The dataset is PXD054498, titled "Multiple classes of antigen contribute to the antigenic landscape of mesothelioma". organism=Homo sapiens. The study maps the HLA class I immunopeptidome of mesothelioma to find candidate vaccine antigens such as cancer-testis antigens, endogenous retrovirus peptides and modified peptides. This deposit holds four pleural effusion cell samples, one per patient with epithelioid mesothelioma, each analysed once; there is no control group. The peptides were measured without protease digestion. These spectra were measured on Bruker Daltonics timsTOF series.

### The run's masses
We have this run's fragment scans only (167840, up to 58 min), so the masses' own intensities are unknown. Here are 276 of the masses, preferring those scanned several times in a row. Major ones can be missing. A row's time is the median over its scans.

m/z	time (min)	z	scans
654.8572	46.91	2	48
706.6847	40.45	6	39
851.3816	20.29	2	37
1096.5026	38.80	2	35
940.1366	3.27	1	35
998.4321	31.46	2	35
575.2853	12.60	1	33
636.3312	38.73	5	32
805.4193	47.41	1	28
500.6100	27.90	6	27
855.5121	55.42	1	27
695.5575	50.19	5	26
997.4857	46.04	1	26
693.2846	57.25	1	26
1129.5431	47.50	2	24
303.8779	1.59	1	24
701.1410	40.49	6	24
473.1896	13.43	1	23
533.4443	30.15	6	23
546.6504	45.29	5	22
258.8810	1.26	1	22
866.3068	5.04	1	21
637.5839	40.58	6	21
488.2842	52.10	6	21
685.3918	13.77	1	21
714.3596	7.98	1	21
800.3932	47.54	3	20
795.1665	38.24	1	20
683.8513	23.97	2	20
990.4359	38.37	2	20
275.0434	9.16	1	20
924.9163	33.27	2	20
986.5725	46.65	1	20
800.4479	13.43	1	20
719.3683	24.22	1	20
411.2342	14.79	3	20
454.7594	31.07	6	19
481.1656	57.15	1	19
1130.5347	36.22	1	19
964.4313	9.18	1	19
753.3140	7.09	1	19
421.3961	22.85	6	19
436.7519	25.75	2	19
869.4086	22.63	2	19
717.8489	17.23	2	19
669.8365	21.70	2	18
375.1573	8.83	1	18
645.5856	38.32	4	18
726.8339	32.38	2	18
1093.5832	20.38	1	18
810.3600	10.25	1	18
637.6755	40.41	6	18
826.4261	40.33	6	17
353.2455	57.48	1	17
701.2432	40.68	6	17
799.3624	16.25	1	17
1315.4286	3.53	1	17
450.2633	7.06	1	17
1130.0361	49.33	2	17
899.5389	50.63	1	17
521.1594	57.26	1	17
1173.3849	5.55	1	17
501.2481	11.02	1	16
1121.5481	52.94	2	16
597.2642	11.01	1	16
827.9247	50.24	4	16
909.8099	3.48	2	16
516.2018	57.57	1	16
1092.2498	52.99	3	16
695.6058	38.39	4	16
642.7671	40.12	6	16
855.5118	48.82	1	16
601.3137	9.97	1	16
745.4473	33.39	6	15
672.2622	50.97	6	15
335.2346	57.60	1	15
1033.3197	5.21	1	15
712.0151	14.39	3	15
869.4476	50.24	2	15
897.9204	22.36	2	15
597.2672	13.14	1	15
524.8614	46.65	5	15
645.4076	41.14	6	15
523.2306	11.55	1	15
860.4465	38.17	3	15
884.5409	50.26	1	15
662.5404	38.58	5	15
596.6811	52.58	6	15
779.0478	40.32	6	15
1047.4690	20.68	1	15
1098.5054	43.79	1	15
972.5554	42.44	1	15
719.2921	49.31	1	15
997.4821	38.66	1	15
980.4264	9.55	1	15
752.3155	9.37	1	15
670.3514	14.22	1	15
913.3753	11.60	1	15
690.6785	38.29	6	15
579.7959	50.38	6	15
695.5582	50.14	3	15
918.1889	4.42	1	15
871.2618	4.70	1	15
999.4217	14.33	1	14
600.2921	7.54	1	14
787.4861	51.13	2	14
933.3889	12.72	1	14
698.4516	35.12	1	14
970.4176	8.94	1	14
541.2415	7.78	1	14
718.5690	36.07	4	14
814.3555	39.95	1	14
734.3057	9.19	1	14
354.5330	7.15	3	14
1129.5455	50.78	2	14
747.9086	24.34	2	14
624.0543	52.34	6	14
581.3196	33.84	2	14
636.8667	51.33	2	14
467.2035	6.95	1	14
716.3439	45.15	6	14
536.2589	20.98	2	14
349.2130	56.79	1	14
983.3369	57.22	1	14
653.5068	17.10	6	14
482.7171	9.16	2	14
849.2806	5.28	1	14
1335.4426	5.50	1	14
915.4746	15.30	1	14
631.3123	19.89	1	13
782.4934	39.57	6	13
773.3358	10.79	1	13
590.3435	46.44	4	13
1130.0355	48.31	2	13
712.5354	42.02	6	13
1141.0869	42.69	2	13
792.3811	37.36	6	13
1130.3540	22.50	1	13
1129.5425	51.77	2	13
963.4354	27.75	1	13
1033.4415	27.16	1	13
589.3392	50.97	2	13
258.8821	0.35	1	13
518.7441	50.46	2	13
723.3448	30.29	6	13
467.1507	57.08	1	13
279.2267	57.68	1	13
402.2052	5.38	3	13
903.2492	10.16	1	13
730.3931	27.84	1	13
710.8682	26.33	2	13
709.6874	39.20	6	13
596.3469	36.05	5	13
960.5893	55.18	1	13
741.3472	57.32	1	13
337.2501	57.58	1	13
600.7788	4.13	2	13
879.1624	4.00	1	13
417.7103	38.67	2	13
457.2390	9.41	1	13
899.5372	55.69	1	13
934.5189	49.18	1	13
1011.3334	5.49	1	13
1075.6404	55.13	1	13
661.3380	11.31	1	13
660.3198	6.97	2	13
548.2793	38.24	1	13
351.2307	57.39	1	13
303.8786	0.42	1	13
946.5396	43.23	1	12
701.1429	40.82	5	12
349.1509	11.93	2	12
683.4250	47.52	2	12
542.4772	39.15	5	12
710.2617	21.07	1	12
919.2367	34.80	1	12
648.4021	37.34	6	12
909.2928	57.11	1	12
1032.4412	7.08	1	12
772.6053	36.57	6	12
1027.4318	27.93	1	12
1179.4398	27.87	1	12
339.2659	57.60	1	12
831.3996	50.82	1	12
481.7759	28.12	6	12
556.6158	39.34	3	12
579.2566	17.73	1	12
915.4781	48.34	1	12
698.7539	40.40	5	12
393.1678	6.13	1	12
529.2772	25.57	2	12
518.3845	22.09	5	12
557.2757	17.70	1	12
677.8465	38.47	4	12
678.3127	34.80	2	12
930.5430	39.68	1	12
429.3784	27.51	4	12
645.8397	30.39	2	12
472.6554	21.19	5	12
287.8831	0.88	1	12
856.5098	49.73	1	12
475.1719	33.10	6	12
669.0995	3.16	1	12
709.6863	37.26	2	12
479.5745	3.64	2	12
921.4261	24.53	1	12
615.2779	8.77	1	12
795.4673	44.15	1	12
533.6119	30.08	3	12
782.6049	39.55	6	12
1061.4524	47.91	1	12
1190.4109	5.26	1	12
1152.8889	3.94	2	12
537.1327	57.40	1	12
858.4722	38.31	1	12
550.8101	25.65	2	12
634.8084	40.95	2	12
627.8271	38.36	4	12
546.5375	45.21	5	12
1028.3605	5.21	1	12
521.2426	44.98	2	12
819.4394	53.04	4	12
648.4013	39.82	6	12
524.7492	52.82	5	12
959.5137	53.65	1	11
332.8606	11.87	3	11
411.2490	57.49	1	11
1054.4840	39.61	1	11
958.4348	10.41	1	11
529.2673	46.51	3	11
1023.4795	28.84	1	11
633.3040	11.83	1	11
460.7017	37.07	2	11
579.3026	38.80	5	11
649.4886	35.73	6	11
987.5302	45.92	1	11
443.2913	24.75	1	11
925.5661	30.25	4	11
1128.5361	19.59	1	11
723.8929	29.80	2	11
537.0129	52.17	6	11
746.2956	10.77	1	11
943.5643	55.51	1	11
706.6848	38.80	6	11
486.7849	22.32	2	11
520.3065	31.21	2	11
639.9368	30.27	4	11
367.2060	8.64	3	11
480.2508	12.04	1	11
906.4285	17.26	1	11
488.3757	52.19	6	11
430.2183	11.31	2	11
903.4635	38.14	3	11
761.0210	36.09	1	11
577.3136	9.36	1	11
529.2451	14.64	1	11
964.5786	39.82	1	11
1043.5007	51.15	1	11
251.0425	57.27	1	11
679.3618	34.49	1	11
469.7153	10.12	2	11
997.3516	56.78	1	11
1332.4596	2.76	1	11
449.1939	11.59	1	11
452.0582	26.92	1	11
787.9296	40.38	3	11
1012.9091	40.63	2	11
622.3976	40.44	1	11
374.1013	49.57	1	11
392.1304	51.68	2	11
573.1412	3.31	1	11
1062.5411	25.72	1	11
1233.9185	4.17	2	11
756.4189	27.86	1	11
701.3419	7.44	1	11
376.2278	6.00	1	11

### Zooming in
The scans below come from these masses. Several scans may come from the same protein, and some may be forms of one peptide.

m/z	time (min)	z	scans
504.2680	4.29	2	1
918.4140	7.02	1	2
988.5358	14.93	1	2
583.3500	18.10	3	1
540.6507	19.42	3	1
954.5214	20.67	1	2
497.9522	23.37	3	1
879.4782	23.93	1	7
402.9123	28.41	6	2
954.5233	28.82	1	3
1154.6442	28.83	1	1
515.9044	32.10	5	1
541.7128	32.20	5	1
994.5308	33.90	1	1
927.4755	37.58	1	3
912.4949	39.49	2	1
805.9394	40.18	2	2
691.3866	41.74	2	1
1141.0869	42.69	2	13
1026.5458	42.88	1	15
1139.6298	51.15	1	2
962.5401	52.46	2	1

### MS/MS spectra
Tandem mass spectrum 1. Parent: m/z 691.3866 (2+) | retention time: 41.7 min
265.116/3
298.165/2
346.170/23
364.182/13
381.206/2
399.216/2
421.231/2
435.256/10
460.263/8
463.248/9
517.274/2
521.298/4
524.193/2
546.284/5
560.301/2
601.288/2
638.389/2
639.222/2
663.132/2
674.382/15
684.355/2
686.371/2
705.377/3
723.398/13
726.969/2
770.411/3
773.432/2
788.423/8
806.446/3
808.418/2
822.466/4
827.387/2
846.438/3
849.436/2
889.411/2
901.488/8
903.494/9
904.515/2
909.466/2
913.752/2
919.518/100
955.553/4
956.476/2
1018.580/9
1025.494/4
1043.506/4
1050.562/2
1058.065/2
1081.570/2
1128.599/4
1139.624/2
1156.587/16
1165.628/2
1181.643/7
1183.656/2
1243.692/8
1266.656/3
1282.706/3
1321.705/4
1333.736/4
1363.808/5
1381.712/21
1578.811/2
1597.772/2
Candidate: VTYVPVTTFKNL - 0.99
Protein: Large ribosomal subunit protein eL31 (RPL31, P62899)
Labelled peaks: y4 = 521.298, y6 = 723.398, y7 = 822.466, y8 = 919.518, y8^2 = 460.263, y9 = 1018.580, y10 = 1181.643, y11 = 1282.706, b3 = 364.182, b4 = 463.248, b5 = 560.301, y6-H2O = 705.377, y8-H2O = 901.488, b3-H2O = 346.170, a4 = 435.256, internal-TY = 265.116, internal-PVTT = 399.216, internal-PVTTF = 546.284, internal-PVTTFK = 674.382

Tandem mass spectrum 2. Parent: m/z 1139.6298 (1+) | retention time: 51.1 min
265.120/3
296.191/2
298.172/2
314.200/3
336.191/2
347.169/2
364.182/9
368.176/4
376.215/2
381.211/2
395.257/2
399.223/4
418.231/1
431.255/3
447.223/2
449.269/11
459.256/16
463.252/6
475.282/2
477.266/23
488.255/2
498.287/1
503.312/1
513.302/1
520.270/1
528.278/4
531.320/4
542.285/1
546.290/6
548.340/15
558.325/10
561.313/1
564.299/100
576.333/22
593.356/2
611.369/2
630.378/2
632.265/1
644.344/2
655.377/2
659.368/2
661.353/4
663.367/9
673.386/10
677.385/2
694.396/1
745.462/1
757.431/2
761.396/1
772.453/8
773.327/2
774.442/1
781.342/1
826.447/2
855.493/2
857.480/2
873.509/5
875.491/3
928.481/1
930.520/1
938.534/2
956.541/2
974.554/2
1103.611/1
Candidate: LVTYVPVTTF - 0.99
Protein: Large ribosomal subunit protein eL31 (RPL31, P62899)
Labelled peaks: y3 = 368.176, y5 = 564.299, y6 = 663.367, b3 = 314.200, b4 = 477.266, b5 = 576.333, b6 = 673.386, b7 = 772.453, b8 = 873.509, b9 = 974.554, y5-H2O = 546.290, b5-H2O = 558.325, b6-H2O = 655.377, b8-H2O = 855.493, b9-H2O = 956.541, a4 = 449.269, a5 = 548.340, internal-TY = 265.120, internal-VPV = 296.191, internal-PVT = 298.172, internal-VTY = 364.182, internal-PVTT = 399.223, internal-YVPV = 459.256, internal-VTYV = 463.252

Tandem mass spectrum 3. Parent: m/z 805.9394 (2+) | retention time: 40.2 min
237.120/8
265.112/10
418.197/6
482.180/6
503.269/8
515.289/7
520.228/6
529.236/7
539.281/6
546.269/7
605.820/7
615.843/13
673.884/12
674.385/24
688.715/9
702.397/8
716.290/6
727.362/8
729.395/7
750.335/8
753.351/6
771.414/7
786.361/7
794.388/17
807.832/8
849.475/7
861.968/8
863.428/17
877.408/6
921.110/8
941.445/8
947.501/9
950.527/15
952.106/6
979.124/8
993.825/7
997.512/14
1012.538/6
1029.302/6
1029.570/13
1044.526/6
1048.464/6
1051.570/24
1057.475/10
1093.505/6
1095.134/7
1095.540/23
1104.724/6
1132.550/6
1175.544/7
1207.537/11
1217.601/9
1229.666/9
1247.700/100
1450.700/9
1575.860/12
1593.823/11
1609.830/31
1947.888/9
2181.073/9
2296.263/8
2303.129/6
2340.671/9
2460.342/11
Candidate: TYVPVTTFKNLQTV - 0.90
Protein: Large ribosomal subunit protein eL31 (RPL31, P62899)
Labelled peaks: y6 = 702.397, y7 = 849.475, y8 = 950.527, y9 = 1051.570, y11 = 1247.700, y12^2 = 673.884, b2 = 265.112, y11-H2O = 1229.666, y11-NH3^2 = 615.843, a2 = 237.120, internal-PVTTFK = 674.385

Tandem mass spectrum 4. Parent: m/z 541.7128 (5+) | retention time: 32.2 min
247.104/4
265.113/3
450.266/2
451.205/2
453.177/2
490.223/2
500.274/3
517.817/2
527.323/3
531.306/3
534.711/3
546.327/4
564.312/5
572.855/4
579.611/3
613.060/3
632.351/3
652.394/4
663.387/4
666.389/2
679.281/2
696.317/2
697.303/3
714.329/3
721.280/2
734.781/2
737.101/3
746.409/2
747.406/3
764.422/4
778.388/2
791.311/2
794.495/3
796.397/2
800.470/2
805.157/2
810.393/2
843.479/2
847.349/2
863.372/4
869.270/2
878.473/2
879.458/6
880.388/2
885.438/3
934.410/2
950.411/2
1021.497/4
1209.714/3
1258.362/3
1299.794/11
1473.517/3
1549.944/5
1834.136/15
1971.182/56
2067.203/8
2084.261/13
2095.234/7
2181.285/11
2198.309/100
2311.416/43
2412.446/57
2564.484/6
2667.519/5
Candidate: EYTINIHKRIHGVGFKKRAPRAL - 0.90
Protein: Large ribosomal subunit protein eL31 (RPL31, P62899)
Labelled peaks: y5 = 527.323, y12 = 1299.794, y14 = 1549.944, y16 = 1834.136, y17 = 1971.182, y18 = 2084.261, y19 = 2198.309, y20 = 2311.416, y21 = 2412.446, b8^2 = 500.274, y6-NH3 = 666.389, y7-NH3 = 794.495, y18-NH3 = 2067.203, y19-NH3 = 2181.285, a2 = 265.113

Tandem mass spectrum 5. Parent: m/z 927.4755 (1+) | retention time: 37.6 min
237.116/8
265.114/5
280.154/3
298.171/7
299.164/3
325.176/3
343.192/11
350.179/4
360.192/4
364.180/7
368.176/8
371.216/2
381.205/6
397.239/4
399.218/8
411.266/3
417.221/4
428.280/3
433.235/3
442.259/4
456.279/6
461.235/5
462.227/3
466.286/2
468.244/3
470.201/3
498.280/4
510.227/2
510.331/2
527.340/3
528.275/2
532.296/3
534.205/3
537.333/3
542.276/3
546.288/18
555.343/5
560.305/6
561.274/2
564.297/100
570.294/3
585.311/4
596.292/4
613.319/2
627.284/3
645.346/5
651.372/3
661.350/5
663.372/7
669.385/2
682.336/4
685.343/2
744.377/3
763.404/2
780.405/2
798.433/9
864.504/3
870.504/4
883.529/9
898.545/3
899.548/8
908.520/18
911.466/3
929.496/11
Against scan 2, this peptide measures about 212.15 Da lighter. The peaks in common include scan 2's y3, y5 and y6. Moved by the same mass: scan 2's b4 to 265.114 (b2 here), b5 to 364.180 (b3 here), b6 to 461.235 (b4 here), b7 to 560.305 (b5 here), b8 to 661.350 (b6 here).
Candidate: TYVPVTTF - 0.99
Protein: Large ribosomal subunit protein eL31 (RPL31, P62899)
Labelled peaks: y3 = 368.176, y5 = 564.297, y6 = 663.372, b2 = 265.114, b3 = 364.180, b4 = 461.235, b5 = 560.305, b6 = 661.350, y5-H2O = 546.288, y6-H2O = 645.346, b5-H2O = 542.276, b7-H2O = 744.377, a2 = 237.116, a4 = 433.235, internal-PVT = 298.171, internal-YVP = 360.192, internal-VPVT = 397.239, internal-PVTT = 399.218

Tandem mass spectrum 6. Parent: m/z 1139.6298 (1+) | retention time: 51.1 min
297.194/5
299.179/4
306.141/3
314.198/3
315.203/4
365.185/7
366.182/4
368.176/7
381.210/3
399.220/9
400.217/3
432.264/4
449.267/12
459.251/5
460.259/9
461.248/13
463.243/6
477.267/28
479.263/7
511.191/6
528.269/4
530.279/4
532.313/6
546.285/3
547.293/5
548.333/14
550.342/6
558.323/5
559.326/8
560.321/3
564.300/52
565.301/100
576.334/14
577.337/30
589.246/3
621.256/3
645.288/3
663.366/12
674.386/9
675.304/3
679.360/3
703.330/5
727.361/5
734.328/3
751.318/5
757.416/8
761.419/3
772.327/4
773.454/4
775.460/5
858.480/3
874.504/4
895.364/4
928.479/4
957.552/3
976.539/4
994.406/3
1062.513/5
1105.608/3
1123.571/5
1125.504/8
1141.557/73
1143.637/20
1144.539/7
Same precursor as scan 2 and at about the same time. Shared peaks include that scan's b4, b5, y3, y5 and y6.
Candidate: LVTYVPVTTF - 0.90
Protein: Large ribosomal subunit protein eL31 (RPL31, P62899)
Labelled peaks: y3 = 368.176, y5 = 564.300, y6 = 663.366, b4 = 477.267, b5 = 576.334, y5-H2O = 546.285, b5-H2O = 558.323, a4 = 449.267, a5 = 548.333, internal-PVTT = 399.220, internal-YVPV = 459.251, internal-PVTT+i = 400.217

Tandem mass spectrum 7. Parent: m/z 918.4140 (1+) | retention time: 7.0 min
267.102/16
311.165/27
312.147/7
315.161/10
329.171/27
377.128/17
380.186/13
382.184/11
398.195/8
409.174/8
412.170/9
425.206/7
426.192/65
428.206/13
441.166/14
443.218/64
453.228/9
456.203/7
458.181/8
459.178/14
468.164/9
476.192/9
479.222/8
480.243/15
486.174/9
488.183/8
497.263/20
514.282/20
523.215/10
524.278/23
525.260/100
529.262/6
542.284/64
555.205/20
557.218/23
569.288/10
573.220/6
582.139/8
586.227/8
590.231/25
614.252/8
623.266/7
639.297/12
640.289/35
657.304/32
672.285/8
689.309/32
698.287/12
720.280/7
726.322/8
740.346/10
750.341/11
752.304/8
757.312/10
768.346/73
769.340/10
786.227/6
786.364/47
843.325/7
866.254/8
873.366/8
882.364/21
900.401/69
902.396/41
Candidate: QTVNVDEN - 0.99
Protein: Large ribosomal subunit protein eL31 (RPL31, P62899)
Labelled peaks: y3 = 377.128, y4 = 476.192, y5 = 590.231, y6 = 689.309, b3 = 329.171, b4 = 443.218, b5 = 542.284, b6 = 657.304, b7 = 786.364, y4-H2O = 458.181, y4-NH3 = 459.178, y5-NH3 = 573.220, y6-NH3 = 672.285, b4-H2O = 425.206, b4-NH3 = 426.192, b5-H2O = 524.278, b5-NH3 = 525.260, b6-H2O = 639.297, b6-NH3 = 640.289, b7-H2O = 768.346, b7-NH3 = 769.340, p-H2O = 900.401, internal-TVN = 315.161, internal-VNVD = 428.206

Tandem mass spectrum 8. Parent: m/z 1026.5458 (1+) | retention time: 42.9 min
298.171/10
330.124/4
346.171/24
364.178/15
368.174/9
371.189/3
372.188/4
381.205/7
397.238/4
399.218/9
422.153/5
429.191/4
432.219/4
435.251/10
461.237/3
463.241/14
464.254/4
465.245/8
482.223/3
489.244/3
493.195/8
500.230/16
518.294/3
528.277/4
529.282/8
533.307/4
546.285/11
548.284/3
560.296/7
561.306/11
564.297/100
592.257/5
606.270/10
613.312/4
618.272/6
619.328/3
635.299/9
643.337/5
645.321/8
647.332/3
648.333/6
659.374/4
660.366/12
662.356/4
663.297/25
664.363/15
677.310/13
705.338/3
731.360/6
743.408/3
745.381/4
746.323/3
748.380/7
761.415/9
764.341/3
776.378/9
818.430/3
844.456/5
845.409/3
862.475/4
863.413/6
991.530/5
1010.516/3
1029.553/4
Against scan 5, this peptide measures about 99.07 Da heavier. The peaks in common include that scan's y3 and y5. Shifted by that mass: that scan's b2 to 364.178 (b3 here), b3 to 463.241 (b4 here), b4 to 560.296 (b5 here), b5 to 659.374 (b6 here).
Candidate: VTYVPVTTF - 0.99
Protein: Large ribosomal subunit protein eL31 (RPL31, P62899)
Labelled peaks: y3 = 368.174, y5 = 564.297, b3 = 364.178, b4 = 463.241, b5 = 560.296, b6 = 659.374, y5-H2O = 546.285, a4 = 435.251, internal-PVT = 298.171, internal-VPVT = 397.238, internal-PVTT = 399.218, internal-TYVP = 461.237

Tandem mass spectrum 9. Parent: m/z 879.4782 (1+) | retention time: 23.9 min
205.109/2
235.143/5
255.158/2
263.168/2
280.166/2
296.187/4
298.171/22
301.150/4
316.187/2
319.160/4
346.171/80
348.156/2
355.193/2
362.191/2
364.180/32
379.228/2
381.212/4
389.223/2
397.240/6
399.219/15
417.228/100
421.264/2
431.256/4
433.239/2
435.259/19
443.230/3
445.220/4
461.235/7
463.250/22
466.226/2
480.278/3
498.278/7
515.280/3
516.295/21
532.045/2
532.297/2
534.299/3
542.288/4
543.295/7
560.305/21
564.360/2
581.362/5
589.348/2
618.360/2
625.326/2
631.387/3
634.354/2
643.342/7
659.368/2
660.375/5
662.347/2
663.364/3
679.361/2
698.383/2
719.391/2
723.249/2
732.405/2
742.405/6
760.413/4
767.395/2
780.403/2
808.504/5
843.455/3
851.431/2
Compared with scan 8, this peptide measures about 147.07 Da lighter. Recurring here: scan 8's b3, b4, b5 and b6. Shifted by that mass: scan 8's y5 to 417.228 (y4 here).
Candidate: VTYVPVTT - 0.98
Protein: Large ribosomal subunit protein eL31 (RPL31, P62899)
Labelled peaks: y4 = 417.228, y5 = 516.295, y6 = 679.361, y7 = 780.403, b3 = 364.180, b4 = 463.250, b5 = 560.305, b6 = 659.368, b7 = 760.413, y4-H2O = 399.219, b5-H2O = 542.288, b7-H2O = 742.405, a4 = 435.259, internal-PVT-H2O = 280.166, internal-PVT = 298.171, internal-VPVT = 397.240, internal-TYVP = 461.235

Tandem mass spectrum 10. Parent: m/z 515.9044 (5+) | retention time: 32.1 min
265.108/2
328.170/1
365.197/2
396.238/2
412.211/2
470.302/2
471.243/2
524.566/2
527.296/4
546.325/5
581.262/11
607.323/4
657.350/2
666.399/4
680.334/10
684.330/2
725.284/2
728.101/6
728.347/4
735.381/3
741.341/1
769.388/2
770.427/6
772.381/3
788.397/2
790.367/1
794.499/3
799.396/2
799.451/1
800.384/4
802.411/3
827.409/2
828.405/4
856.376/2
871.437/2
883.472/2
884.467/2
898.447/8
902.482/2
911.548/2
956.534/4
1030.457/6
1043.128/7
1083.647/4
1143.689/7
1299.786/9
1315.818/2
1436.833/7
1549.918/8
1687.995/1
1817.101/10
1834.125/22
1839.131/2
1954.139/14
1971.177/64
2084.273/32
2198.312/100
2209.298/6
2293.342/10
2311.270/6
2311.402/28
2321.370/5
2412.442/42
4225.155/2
Compared with scan 4, the neutral mass is about 129.04 Da lighter. Shared peaks include that scan's y12, y14, y16, y17, y18, y19, y20 and y21.
Candidate: YTINIHKRIHGVGFKKRAPRAL - 0.99
Protein: Large ribosomal subunit protein eL31 (RPL31, P62899)
Labelled peaks: y8^2 = 470.302, y10 = 1143.689, y12 = 1299.786, y13 = 1436.833, y14 = 1549.918, y16 = 1834.125, y17 = 1971.177, y18 = 2084.273, y19 = 2198.312, y20 = 2311.402, y21 = 2412.442, b2 = 265.108, y6-NH3 = 666.399, y7-NH3 = 794.499, y16-NH3 = 1817.101, y17-NH3 = 1954.139

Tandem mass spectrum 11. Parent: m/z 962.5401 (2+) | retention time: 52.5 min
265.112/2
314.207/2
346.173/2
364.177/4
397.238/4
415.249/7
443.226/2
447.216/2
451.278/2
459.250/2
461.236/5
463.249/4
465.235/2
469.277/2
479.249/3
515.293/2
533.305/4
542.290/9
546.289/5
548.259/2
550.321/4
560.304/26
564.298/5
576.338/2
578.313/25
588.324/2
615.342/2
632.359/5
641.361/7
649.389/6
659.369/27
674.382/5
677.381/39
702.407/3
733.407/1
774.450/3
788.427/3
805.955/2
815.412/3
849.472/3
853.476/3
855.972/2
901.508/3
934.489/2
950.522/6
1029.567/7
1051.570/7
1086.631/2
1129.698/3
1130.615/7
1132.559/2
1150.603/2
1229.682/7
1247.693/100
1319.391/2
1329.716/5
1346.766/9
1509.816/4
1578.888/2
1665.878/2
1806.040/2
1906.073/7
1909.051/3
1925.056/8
Against scan 3, this peptide measures about 313.20 Da heavier. The peaks in common include scan 3's y6, y7, y8, y9 and y11. Shifted by that mass: that scan's b2 to 578.313 (b5 here).
Candidate: TLVTYVPVTTFKNLQTV - 0.98
Protein: Large ribosomal subunit protein eL31 (RPL31, P62899)
Labelled peaks: y6 = 702.407, y7 = 849.472, y8 = 950.522, y9 = 1051.570, y11 = 1247.693, y12 = 1346.766, y13 = 1509.816, y14^2 = 805.955, b3 = 314.207, b4 = 415.249, b5 = 578.313, b6 = 677.381, b7 = 774.450, b15^2 = 853.476, y11-H2O = 1229.682, y11-H2O^2 = 615.342, y12-NH3 = 1329.716, b4-H2O = 397.238, b5-H2O = 560.304, b6-H2O = 659.369, a5 = 550.321, a6 = 649.389, internal-TY = 265.112, internal-YVPV = 459.250, internal-TYVP = 461.236, internal-VTYV = 463.249, internal-PVTTF = 546.289, internal-PVTTFK = 674.382

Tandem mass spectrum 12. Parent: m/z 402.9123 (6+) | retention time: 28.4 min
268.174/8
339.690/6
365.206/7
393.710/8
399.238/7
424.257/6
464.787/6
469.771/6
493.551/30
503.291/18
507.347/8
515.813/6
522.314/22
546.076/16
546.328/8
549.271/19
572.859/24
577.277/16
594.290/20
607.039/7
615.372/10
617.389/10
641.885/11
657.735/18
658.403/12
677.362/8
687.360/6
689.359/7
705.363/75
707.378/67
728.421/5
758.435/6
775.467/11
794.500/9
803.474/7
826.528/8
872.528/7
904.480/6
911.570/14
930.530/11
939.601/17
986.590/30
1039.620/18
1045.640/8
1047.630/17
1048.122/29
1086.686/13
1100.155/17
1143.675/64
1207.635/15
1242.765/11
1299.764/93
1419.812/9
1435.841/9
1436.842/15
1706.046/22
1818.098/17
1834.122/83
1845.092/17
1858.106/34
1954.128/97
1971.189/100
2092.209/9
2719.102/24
Against scan 10, this peptide measures about 163.06 Da lighter. Recurring here: scan 10's y10, y12, y13, y16 and y17.
Candidate: TINIHKRIHGVGFKKRAPRAL - 0.99
Protein: Large ribosomal subunit protein eL31 (RPL31, P62899)
Labelled peaks: y8 = 939.601, y9 = 1086.686, y10 = 1143.675, y11 = 1242.765, y12 = 1299.764, y13 = 1436.842, y14^2 = 775.467, y15 = 1706.046, y16 = 1834.122, y17 = 1971.189, y17^3 = 657.735, y7-NH3 = 794.500, y12-NH3^2 = 641.885, y13-NH3 = 1419.812, y17-NH3 = 1954.128, b4-H2O = 424.257, b13-H2O^2 = 728.421

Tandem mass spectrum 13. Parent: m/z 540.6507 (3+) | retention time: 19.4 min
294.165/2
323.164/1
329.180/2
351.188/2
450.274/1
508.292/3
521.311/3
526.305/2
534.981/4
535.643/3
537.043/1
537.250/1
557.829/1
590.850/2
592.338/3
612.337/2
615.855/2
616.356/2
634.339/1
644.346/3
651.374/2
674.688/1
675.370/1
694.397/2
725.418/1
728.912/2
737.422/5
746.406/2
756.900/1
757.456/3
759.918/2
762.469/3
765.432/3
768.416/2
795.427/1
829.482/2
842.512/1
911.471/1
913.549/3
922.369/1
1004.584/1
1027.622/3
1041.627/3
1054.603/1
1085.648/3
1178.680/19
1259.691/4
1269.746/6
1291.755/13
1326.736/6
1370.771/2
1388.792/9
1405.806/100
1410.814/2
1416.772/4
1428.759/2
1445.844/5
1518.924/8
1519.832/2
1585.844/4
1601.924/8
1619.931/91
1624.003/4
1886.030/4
Relative to scan 12, this peptide measures about 792.50 Da lighter. Moved by the same mass: scan 12's y11 to 450.274 (y4 here), y13 to 644.346 (y6 here), y15 to 913.549 (y8 here), y16 to 1041.627 (y9 here), y17 to 1178.680 (y10 here).
Candidate: TINIHKRIHGVGFK - 0.99
Protein: Large ribosomal subunit protein eL31 (RPL31, P62899)
Labelled peaks: y3 = 351.188, y4 = 450.274, y6 = 644.346, y7 = 757.456, y8 = 913.549, y9 = 1041.627, y9^2 = 521.311, y10 = 1178.680, y11 = 1291.755, y12 = 1405.806, y13 = 1518.924, b3 = 329.180, b11 = 1269.746, b12 = 1326.736, b13^2 = 737.422, y12-NH3 = 1388.792, b13-NH3^2 = 728.912, p-NH3^3 = 534.981, p = 1619.931

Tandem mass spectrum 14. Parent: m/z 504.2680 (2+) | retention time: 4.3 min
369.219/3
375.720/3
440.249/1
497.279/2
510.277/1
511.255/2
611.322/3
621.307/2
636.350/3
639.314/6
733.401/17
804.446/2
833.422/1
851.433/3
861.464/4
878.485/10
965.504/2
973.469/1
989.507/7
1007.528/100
Candidate: EGAPRQPPR - 0.99
Protein: Protein NYNRIN (NYNRIN, Q9P2P1)
Labelled peaks: y3 = 369.219, y4 = 497.279, y6^2 = 375.720, y8 = 878.485, b5 = 511.255, b6 = 639.314, b8 = 833.422, y5-NH3 = 636.350, y6-NH3 = 733.401, y7-NH3 = 804.446, y8-NH3 = 861.464, b6-H2O = 621.307, a6 = 611.322, p = 1007.528

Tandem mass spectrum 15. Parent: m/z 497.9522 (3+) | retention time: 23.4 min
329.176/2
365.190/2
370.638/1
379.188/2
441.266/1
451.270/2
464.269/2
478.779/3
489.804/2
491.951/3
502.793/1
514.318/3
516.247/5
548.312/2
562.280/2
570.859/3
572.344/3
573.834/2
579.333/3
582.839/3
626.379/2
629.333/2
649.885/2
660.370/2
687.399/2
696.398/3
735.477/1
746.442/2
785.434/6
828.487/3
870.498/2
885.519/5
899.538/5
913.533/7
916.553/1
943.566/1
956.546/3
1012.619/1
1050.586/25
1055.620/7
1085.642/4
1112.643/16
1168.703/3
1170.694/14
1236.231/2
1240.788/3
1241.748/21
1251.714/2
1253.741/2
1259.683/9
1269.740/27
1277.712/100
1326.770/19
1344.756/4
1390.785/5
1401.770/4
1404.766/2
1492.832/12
Relative to scan 13, this peptide measures about 128.10 Da lighter. Recurring here: that scan's b3 and b11. Shifted by that mass: scan 13's y6 to 516.247 (y5 here), y9 to 913.533 (y8 here), y10 to 1050.586 (y9 here), y12 to 1277.712 (y11 here).
Candidate: TINIHKRIHGVGF - 0.99
Protein: Large ribosomal subunit protein eL31 (RPL31, P62899)
Labelled peaks: y4 = 379.188, y5 = 516.247, y6 = 629.333, y7 = 785.434, y8 = 913.533, y9 = 1050.586, y11 = 1277.712, y12 = 1390.785, y12^3 = 464.269, b3 = 329.176, b5 = 579.333, b10 = 1170.694, b11 = 1269.740, b12 = 1326.770, y10-NH3^2 = 573.834, y12-NH3^2 = 687.399, b5-NH3 = 562.280, b9-H2O^2 = 548.312, b11-H2O = 1251.714, b11-H2O^2 = 626.379, a11 = 1241.748, p-H2O^3 = 491.951, internal-NIH = 365.190

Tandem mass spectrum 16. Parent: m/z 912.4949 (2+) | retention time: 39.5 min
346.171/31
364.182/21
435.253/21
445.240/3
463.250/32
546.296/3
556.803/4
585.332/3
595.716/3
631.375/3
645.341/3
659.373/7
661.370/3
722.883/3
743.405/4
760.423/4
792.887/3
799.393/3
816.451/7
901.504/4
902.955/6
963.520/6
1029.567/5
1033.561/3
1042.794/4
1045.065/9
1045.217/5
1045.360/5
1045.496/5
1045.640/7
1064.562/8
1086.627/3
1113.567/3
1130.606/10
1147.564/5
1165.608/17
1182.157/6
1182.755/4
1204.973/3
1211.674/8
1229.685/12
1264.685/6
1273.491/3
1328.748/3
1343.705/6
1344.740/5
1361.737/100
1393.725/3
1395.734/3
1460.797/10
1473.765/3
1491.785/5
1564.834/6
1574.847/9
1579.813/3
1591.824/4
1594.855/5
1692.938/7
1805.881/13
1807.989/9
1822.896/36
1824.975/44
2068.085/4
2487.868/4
Relative to scan 1, this peptide measures about 442.22 Da heavier. The peaks in common include scan 1's b3 and b4. Moved by the same mass: scan 1's y4 to 963.520 (y8 here), y6 to 1165.608 (y10 here), y7 to 1264.685 (y11 here), y8 to 1361.737 (y12 here), y9 to 1460.797 (y13 here).
Candidate: VTYVPVTTFKNLQTVN - 0.99
Protein: Large ribosomal subunit protein eL31 (RPL31, P62899)
Labelled peaks: y7 = 816.451, y8 = 963.520, y9 = 1064.562, y10 = 1165.608, y11 = 1264.685, y12 = 1361.737, y13 = 1460.797, b3 = 364.182, b4 = 463.250, b6 = 659.373, b7 = 760.423, b13 = 1491.785, y12-H2O = 1343.705, b3-H2O = 346.171, b4-H2O = 445.240, b14-H2O = 1574.847, a4 = 435.253, a6 = 631.375, internal-PVTTF = 546.296

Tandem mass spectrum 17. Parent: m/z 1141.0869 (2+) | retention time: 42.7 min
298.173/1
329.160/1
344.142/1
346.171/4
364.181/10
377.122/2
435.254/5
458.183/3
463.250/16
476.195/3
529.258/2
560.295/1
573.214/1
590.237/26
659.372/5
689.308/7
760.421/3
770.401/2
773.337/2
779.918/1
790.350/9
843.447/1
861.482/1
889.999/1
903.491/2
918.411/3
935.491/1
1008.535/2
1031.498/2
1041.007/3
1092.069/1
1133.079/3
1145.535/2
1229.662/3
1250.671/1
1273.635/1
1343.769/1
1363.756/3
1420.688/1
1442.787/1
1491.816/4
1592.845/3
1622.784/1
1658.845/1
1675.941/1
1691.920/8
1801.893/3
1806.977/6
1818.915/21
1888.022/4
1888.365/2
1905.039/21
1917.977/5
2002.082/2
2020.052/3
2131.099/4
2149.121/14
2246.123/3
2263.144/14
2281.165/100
Against scan 16, this peptide measures about 457.18 Da heavier. Shared peaks include scan 16's b3, b4, b6, b7 and b13. Moved by the same mass: scan 16's y7 to 1273.635 (y11 here), y8 to 1420.688 (y12 here), y10 to 1622.784 (y14 here), y12 to 1818.915 (y16 here), y13 to 1917.977 (y17 here).
Candidate: VTYVPVTTFKNLQTVNVDEN - 0.99
Protein: Large ribosomal subunit protein eL31 (RPL31, P62899)
Labelled peaks: y3 = 377.122, y4 = 476.195, y5 = 590.237, y6 = 689.308, y7 = 790.350, y8 = 918.411, y9 = 1031.498, y10 = 1145.535, y11 = 1273.635, y12 = 1420.688, y14 = 1622.784, y16 = 1818.915, y17 = 1917.977, y18^2 = 1041.007, b3 = 364.181, b4 = 463.250, b5 = 560.295, b6 = 659.372, b7 = 760.421, b8 = 861.482, b9 = 1008.535, b11 = 1250.671, b12 = 1363.756, b13 = 1491.816, b14 = 1592.845, b15 = 1691.920, b16^2 = 903.491, b17 = 1905.039, b18 = 2020.052, b19 = 2149.121, y4-H2O = 458.183, y5-NH3 = 573.214, y7-NH3 = 773.337, y16-NH3 = 1801.893, b3-H2O = 346.171, b8-H2O = 843.447, b17-NH3 = 1888.022, b18-H2O = 2002.082, b19-H2O = 2131.099, a4 = 435.254, p = 2281.165, internal-PVT = 298.173, internal-VDE = 344.142

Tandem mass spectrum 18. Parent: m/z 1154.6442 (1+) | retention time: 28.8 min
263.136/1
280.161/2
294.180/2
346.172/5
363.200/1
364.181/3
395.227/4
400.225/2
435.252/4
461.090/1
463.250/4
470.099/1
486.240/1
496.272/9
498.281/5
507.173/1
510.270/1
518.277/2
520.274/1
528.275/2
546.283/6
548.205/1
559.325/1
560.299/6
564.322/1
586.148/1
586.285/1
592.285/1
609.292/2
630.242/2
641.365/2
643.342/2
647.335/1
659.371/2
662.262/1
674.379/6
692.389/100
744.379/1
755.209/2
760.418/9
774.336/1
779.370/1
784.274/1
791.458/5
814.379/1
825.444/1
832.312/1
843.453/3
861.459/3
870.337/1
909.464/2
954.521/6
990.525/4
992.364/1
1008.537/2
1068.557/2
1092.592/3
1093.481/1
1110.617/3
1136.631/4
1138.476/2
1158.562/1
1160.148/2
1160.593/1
Compared with scan 8, the neutral mass is about 128.10 Da heavier. The peaks in common include that scan's b3, b4, b5 and b6. Moved by the same mass: scan 8's y3 to 496.272 (y4 here), y5 to 692.389 (y6 here).
Candidate: VTYVPVTTFK - 0.99
Protein: Large ribosomal subunit protein eL31 (RPL31, P62899)
Labelled peaks: y2 = 294.180, y3 = 395.227, y4 = 496.272, y6 = 692.389, y7 = 791.458, y8 = 954.521, b3 = 364.181, b4 = 463.250, b5 = 560.299, b6 = 659.371, b7 = 760.418, b8 = 861.459, b9 = 1008.537, y6-H2O = 674.379, b6-H2O = 641.365, b8-H2O = 843.453, b9-H2O = 990.525, a4 = 435.252, p-H2O = 1136.631, internal-YV = 263.136, internal-PVTTF = 546.283

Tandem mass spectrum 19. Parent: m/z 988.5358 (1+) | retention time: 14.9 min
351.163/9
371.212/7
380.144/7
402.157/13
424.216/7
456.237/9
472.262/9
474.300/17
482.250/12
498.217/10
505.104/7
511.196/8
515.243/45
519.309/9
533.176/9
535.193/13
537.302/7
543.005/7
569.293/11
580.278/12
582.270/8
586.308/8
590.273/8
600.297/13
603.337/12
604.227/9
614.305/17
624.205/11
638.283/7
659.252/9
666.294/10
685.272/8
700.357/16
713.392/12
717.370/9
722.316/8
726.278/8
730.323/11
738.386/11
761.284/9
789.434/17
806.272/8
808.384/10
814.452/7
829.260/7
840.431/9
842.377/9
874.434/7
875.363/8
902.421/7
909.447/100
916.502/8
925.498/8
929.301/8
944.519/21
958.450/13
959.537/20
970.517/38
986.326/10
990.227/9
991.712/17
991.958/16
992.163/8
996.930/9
Candidate: SAINEVVTR - 0.99
Protein: Large ribosomal subunit protein eL31 (RPL31, P62899)
Labelled peaks: y4 = 474.300, y5 = 603.337, y6 = 717.370, b5 = 515.243, b6 = 614.305, b7 = 713.392, b8 = 814.452, y5-NH3 = 586.308, y6-NH3 = 700.357, b5-NH3 = 498.217, p-H2O = 970.517, internal-INEV = 456.237

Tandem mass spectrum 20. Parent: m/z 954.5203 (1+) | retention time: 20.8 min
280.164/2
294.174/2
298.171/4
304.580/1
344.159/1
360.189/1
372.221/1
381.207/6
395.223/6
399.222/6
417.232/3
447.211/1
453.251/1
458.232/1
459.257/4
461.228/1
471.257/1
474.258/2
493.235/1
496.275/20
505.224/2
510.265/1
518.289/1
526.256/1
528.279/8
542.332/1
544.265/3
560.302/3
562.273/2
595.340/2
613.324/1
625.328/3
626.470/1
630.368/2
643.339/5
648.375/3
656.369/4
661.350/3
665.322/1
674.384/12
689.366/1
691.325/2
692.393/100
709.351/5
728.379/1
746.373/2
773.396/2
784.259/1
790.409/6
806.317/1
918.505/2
Compared with scan 18, this peptide measures about 200.12 Da lighter. The peaks in common include that scan's y3, y4 and y6. Moved by the same mass: scan 18's b6 to 459.257 (b4 here), b7 to 560.302 (b5 here), b8 to 661.350 (b6 here).
Candidate: YVPVTTFK - 0.99
Protein: Large ribosomal subunit protein eL31 (RPL31, P62899)
Labelled peaks: y3 = 395.223, y4 = 496.275, y5 = 595.340, y6 = 692.393, b3 = 360.189, b4 = 459.257, b5 = 560.302, b6 = 661.350, y6-H2O = 674.384, b6-H2O = 643.339, b7-H2O = 790.409, internal-PVT-H2O = 280.164, internal-PVT = 298.171, internal-PVTT = 399.222

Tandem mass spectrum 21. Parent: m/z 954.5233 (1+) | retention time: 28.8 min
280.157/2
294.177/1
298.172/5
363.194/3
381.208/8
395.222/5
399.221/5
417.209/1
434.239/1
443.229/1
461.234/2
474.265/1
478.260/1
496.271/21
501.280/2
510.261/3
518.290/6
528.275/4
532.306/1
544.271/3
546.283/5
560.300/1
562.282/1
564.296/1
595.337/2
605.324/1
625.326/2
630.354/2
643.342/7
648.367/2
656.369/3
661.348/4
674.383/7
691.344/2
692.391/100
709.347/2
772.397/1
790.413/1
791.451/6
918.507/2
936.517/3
The same precursor as scan 20, but 8 min later. The peaks in common include scan 20's b5, b6, y3, y4, y5 and y6.
Candidate: YVPVTTFK - 0.99
Protein: Large ribosomal subunit protein eL31 (RPL31, P62899)
Labelled peaks: y2 = 294.177, y3 = 395.222, y4 = 496.271, y5 = 595.337, y6 = 692.391, y7 = 791.451, b5 = 560.300, b6 = 661.348, y4-H2O = 478.260, y6-H2O = 674.383, b6-H2O = 643.342, b7-H2O = 790.413, a5 = 532.306, p-H2O = 936.517, internal-PVT-H2O = 280.157, internal-PVT = 298.172, internal-PVTT = 399.221, internal-PVTTF = 546.283

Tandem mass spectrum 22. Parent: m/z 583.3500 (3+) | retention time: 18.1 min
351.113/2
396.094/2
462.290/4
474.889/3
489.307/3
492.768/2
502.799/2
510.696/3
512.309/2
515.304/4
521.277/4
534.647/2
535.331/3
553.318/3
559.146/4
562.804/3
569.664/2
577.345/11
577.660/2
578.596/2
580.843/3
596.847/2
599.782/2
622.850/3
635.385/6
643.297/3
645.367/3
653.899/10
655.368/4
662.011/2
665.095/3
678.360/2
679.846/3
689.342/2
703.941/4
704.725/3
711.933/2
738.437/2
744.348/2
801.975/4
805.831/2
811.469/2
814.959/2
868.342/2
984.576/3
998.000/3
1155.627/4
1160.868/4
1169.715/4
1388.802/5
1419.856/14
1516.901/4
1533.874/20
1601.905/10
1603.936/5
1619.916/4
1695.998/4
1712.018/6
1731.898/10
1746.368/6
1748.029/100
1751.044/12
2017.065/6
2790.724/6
Compared with scan 13, this peptide measures about 128.10 Da heavier. Moved by the same mass: that scan's y9 to 1169.715 (y10 here), y11 to 1419.856 (y12 here), y12 to 1533.874 (y13 here).
Candidate: TINIHKRIHGVGFKK - 0.90
Protein: Large ribosomal subunit protein eL31 (RPL31, P62899)
Labelled peaks: y6 = 635.385, y10 = 1169.715, y11^2 = 653.899, y12 = 1419.856, y13 = 1533.874, b14 = 1601.905, y11-NH3^2 = 645.367, y13-NH3 = 1516.901, b12-NH3^2 = 655.368, p-H2O^3 = 577.345, p-NH3^3 = 577.660, p = 1748.029

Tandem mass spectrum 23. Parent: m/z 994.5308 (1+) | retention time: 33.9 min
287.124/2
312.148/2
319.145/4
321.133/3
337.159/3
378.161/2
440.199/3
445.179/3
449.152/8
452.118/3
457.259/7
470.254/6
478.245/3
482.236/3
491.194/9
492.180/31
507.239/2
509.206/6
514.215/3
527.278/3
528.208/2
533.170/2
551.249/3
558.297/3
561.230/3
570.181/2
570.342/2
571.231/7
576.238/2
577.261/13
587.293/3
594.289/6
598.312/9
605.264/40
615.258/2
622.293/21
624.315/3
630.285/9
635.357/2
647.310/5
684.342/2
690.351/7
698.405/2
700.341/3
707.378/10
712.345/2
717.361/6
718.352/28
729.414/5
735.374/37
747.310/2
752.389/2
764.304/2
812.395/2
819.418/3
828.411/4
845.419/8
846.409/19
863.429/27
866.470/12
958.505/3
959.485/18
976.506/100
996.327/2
Candidate: QHAGDLLQL - 0.99
Protein: Protein NYNRIN (NYNRIN, Q9P2P1)
Labelled peaks: y7 = 729.414, y8 = 866.470, b3 = 337.159, b5 = 509.206, b6 = 622.293, b7 = 735.374, b8 = 863.429, b5-H2O = 491.194, b5-NH3 = 492.180, b6-NH3 = 605.264, b7-H2O = 717.361, b7-NH3 = 718.352, b8-H2O = 845.419, b8-NH3 = 846.409, a6 = 594.289, a7 = 707.378, p-H2O = 976.506, internal-DLLQ = 470.254

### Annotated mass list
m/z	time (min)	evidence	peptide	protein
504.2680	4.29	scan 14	EGAPRQPPR	NYNRIN
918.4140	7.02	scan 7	QTVNVDEN	RPL31
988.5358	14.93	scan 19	SAINEVVTR	RPL31
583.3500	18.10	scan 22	TINIHKRIHGVGFKK	RPL31
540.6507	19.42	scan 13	TINIHKRIHGVGFK	RPL31
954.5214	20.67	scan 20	YVPVTTFK	RPL31
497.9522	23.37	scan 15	TINIHKRIHGVGF	RPL31
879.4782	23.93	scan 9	VTYVPVTT	RPL31
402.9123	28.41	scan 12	TINIHKRIHGVGFKKRAPRAL	RPL31
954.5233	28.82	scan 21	YVPVTTFK	RPL31
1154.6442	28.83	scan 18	VTYVPVTTFK	RPL31
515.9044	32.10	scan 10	YTINIHKRIHGVGFKKRAPRAL	RPL31
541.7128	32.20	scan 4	EYTINIHKRIHGVGFKKRAPRAL	RPL31
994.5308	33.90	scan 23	QHAGDLLQL	NYNRIN
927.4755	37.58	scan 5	TYVPVTTF	RPL31
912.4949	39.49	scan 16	VTYVPVTTFKNLQTVN	RPL31
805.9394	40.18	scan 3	TYVPVTTFKNLQTV	RPL31
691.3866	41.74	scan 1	VTYVPVTTFKNL	RPL31
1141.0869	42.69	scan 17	VTYVPVTTFKNLQTVNVDEN	RPL31
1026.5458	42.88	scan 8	VTYVPVTTF	RPL31
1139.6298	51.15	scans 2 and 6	LVTYVPVTTF	RPL31
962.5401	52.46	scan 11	TLVTYVPVTTFKNLQTV	RPL31

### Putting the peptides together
- Scans 1, 2, 3, 4, 5, 6, 7, 8, 9, 10, 11, 12, 13, 15, 16, 17, 18, 19, 20, 21 and 22: 19 peptides of Large ribosomal subunit protein eL31 (RPL31, P62899). These scans cover residues 15-46 and 104-125 of its 125 residues.
- Scans 14 and 23: 2 peptides of Protein NYNRIN (NYNRIN, Q9P2P1). These scans cover residues 173-181 and 749-757 of its 1898 residues.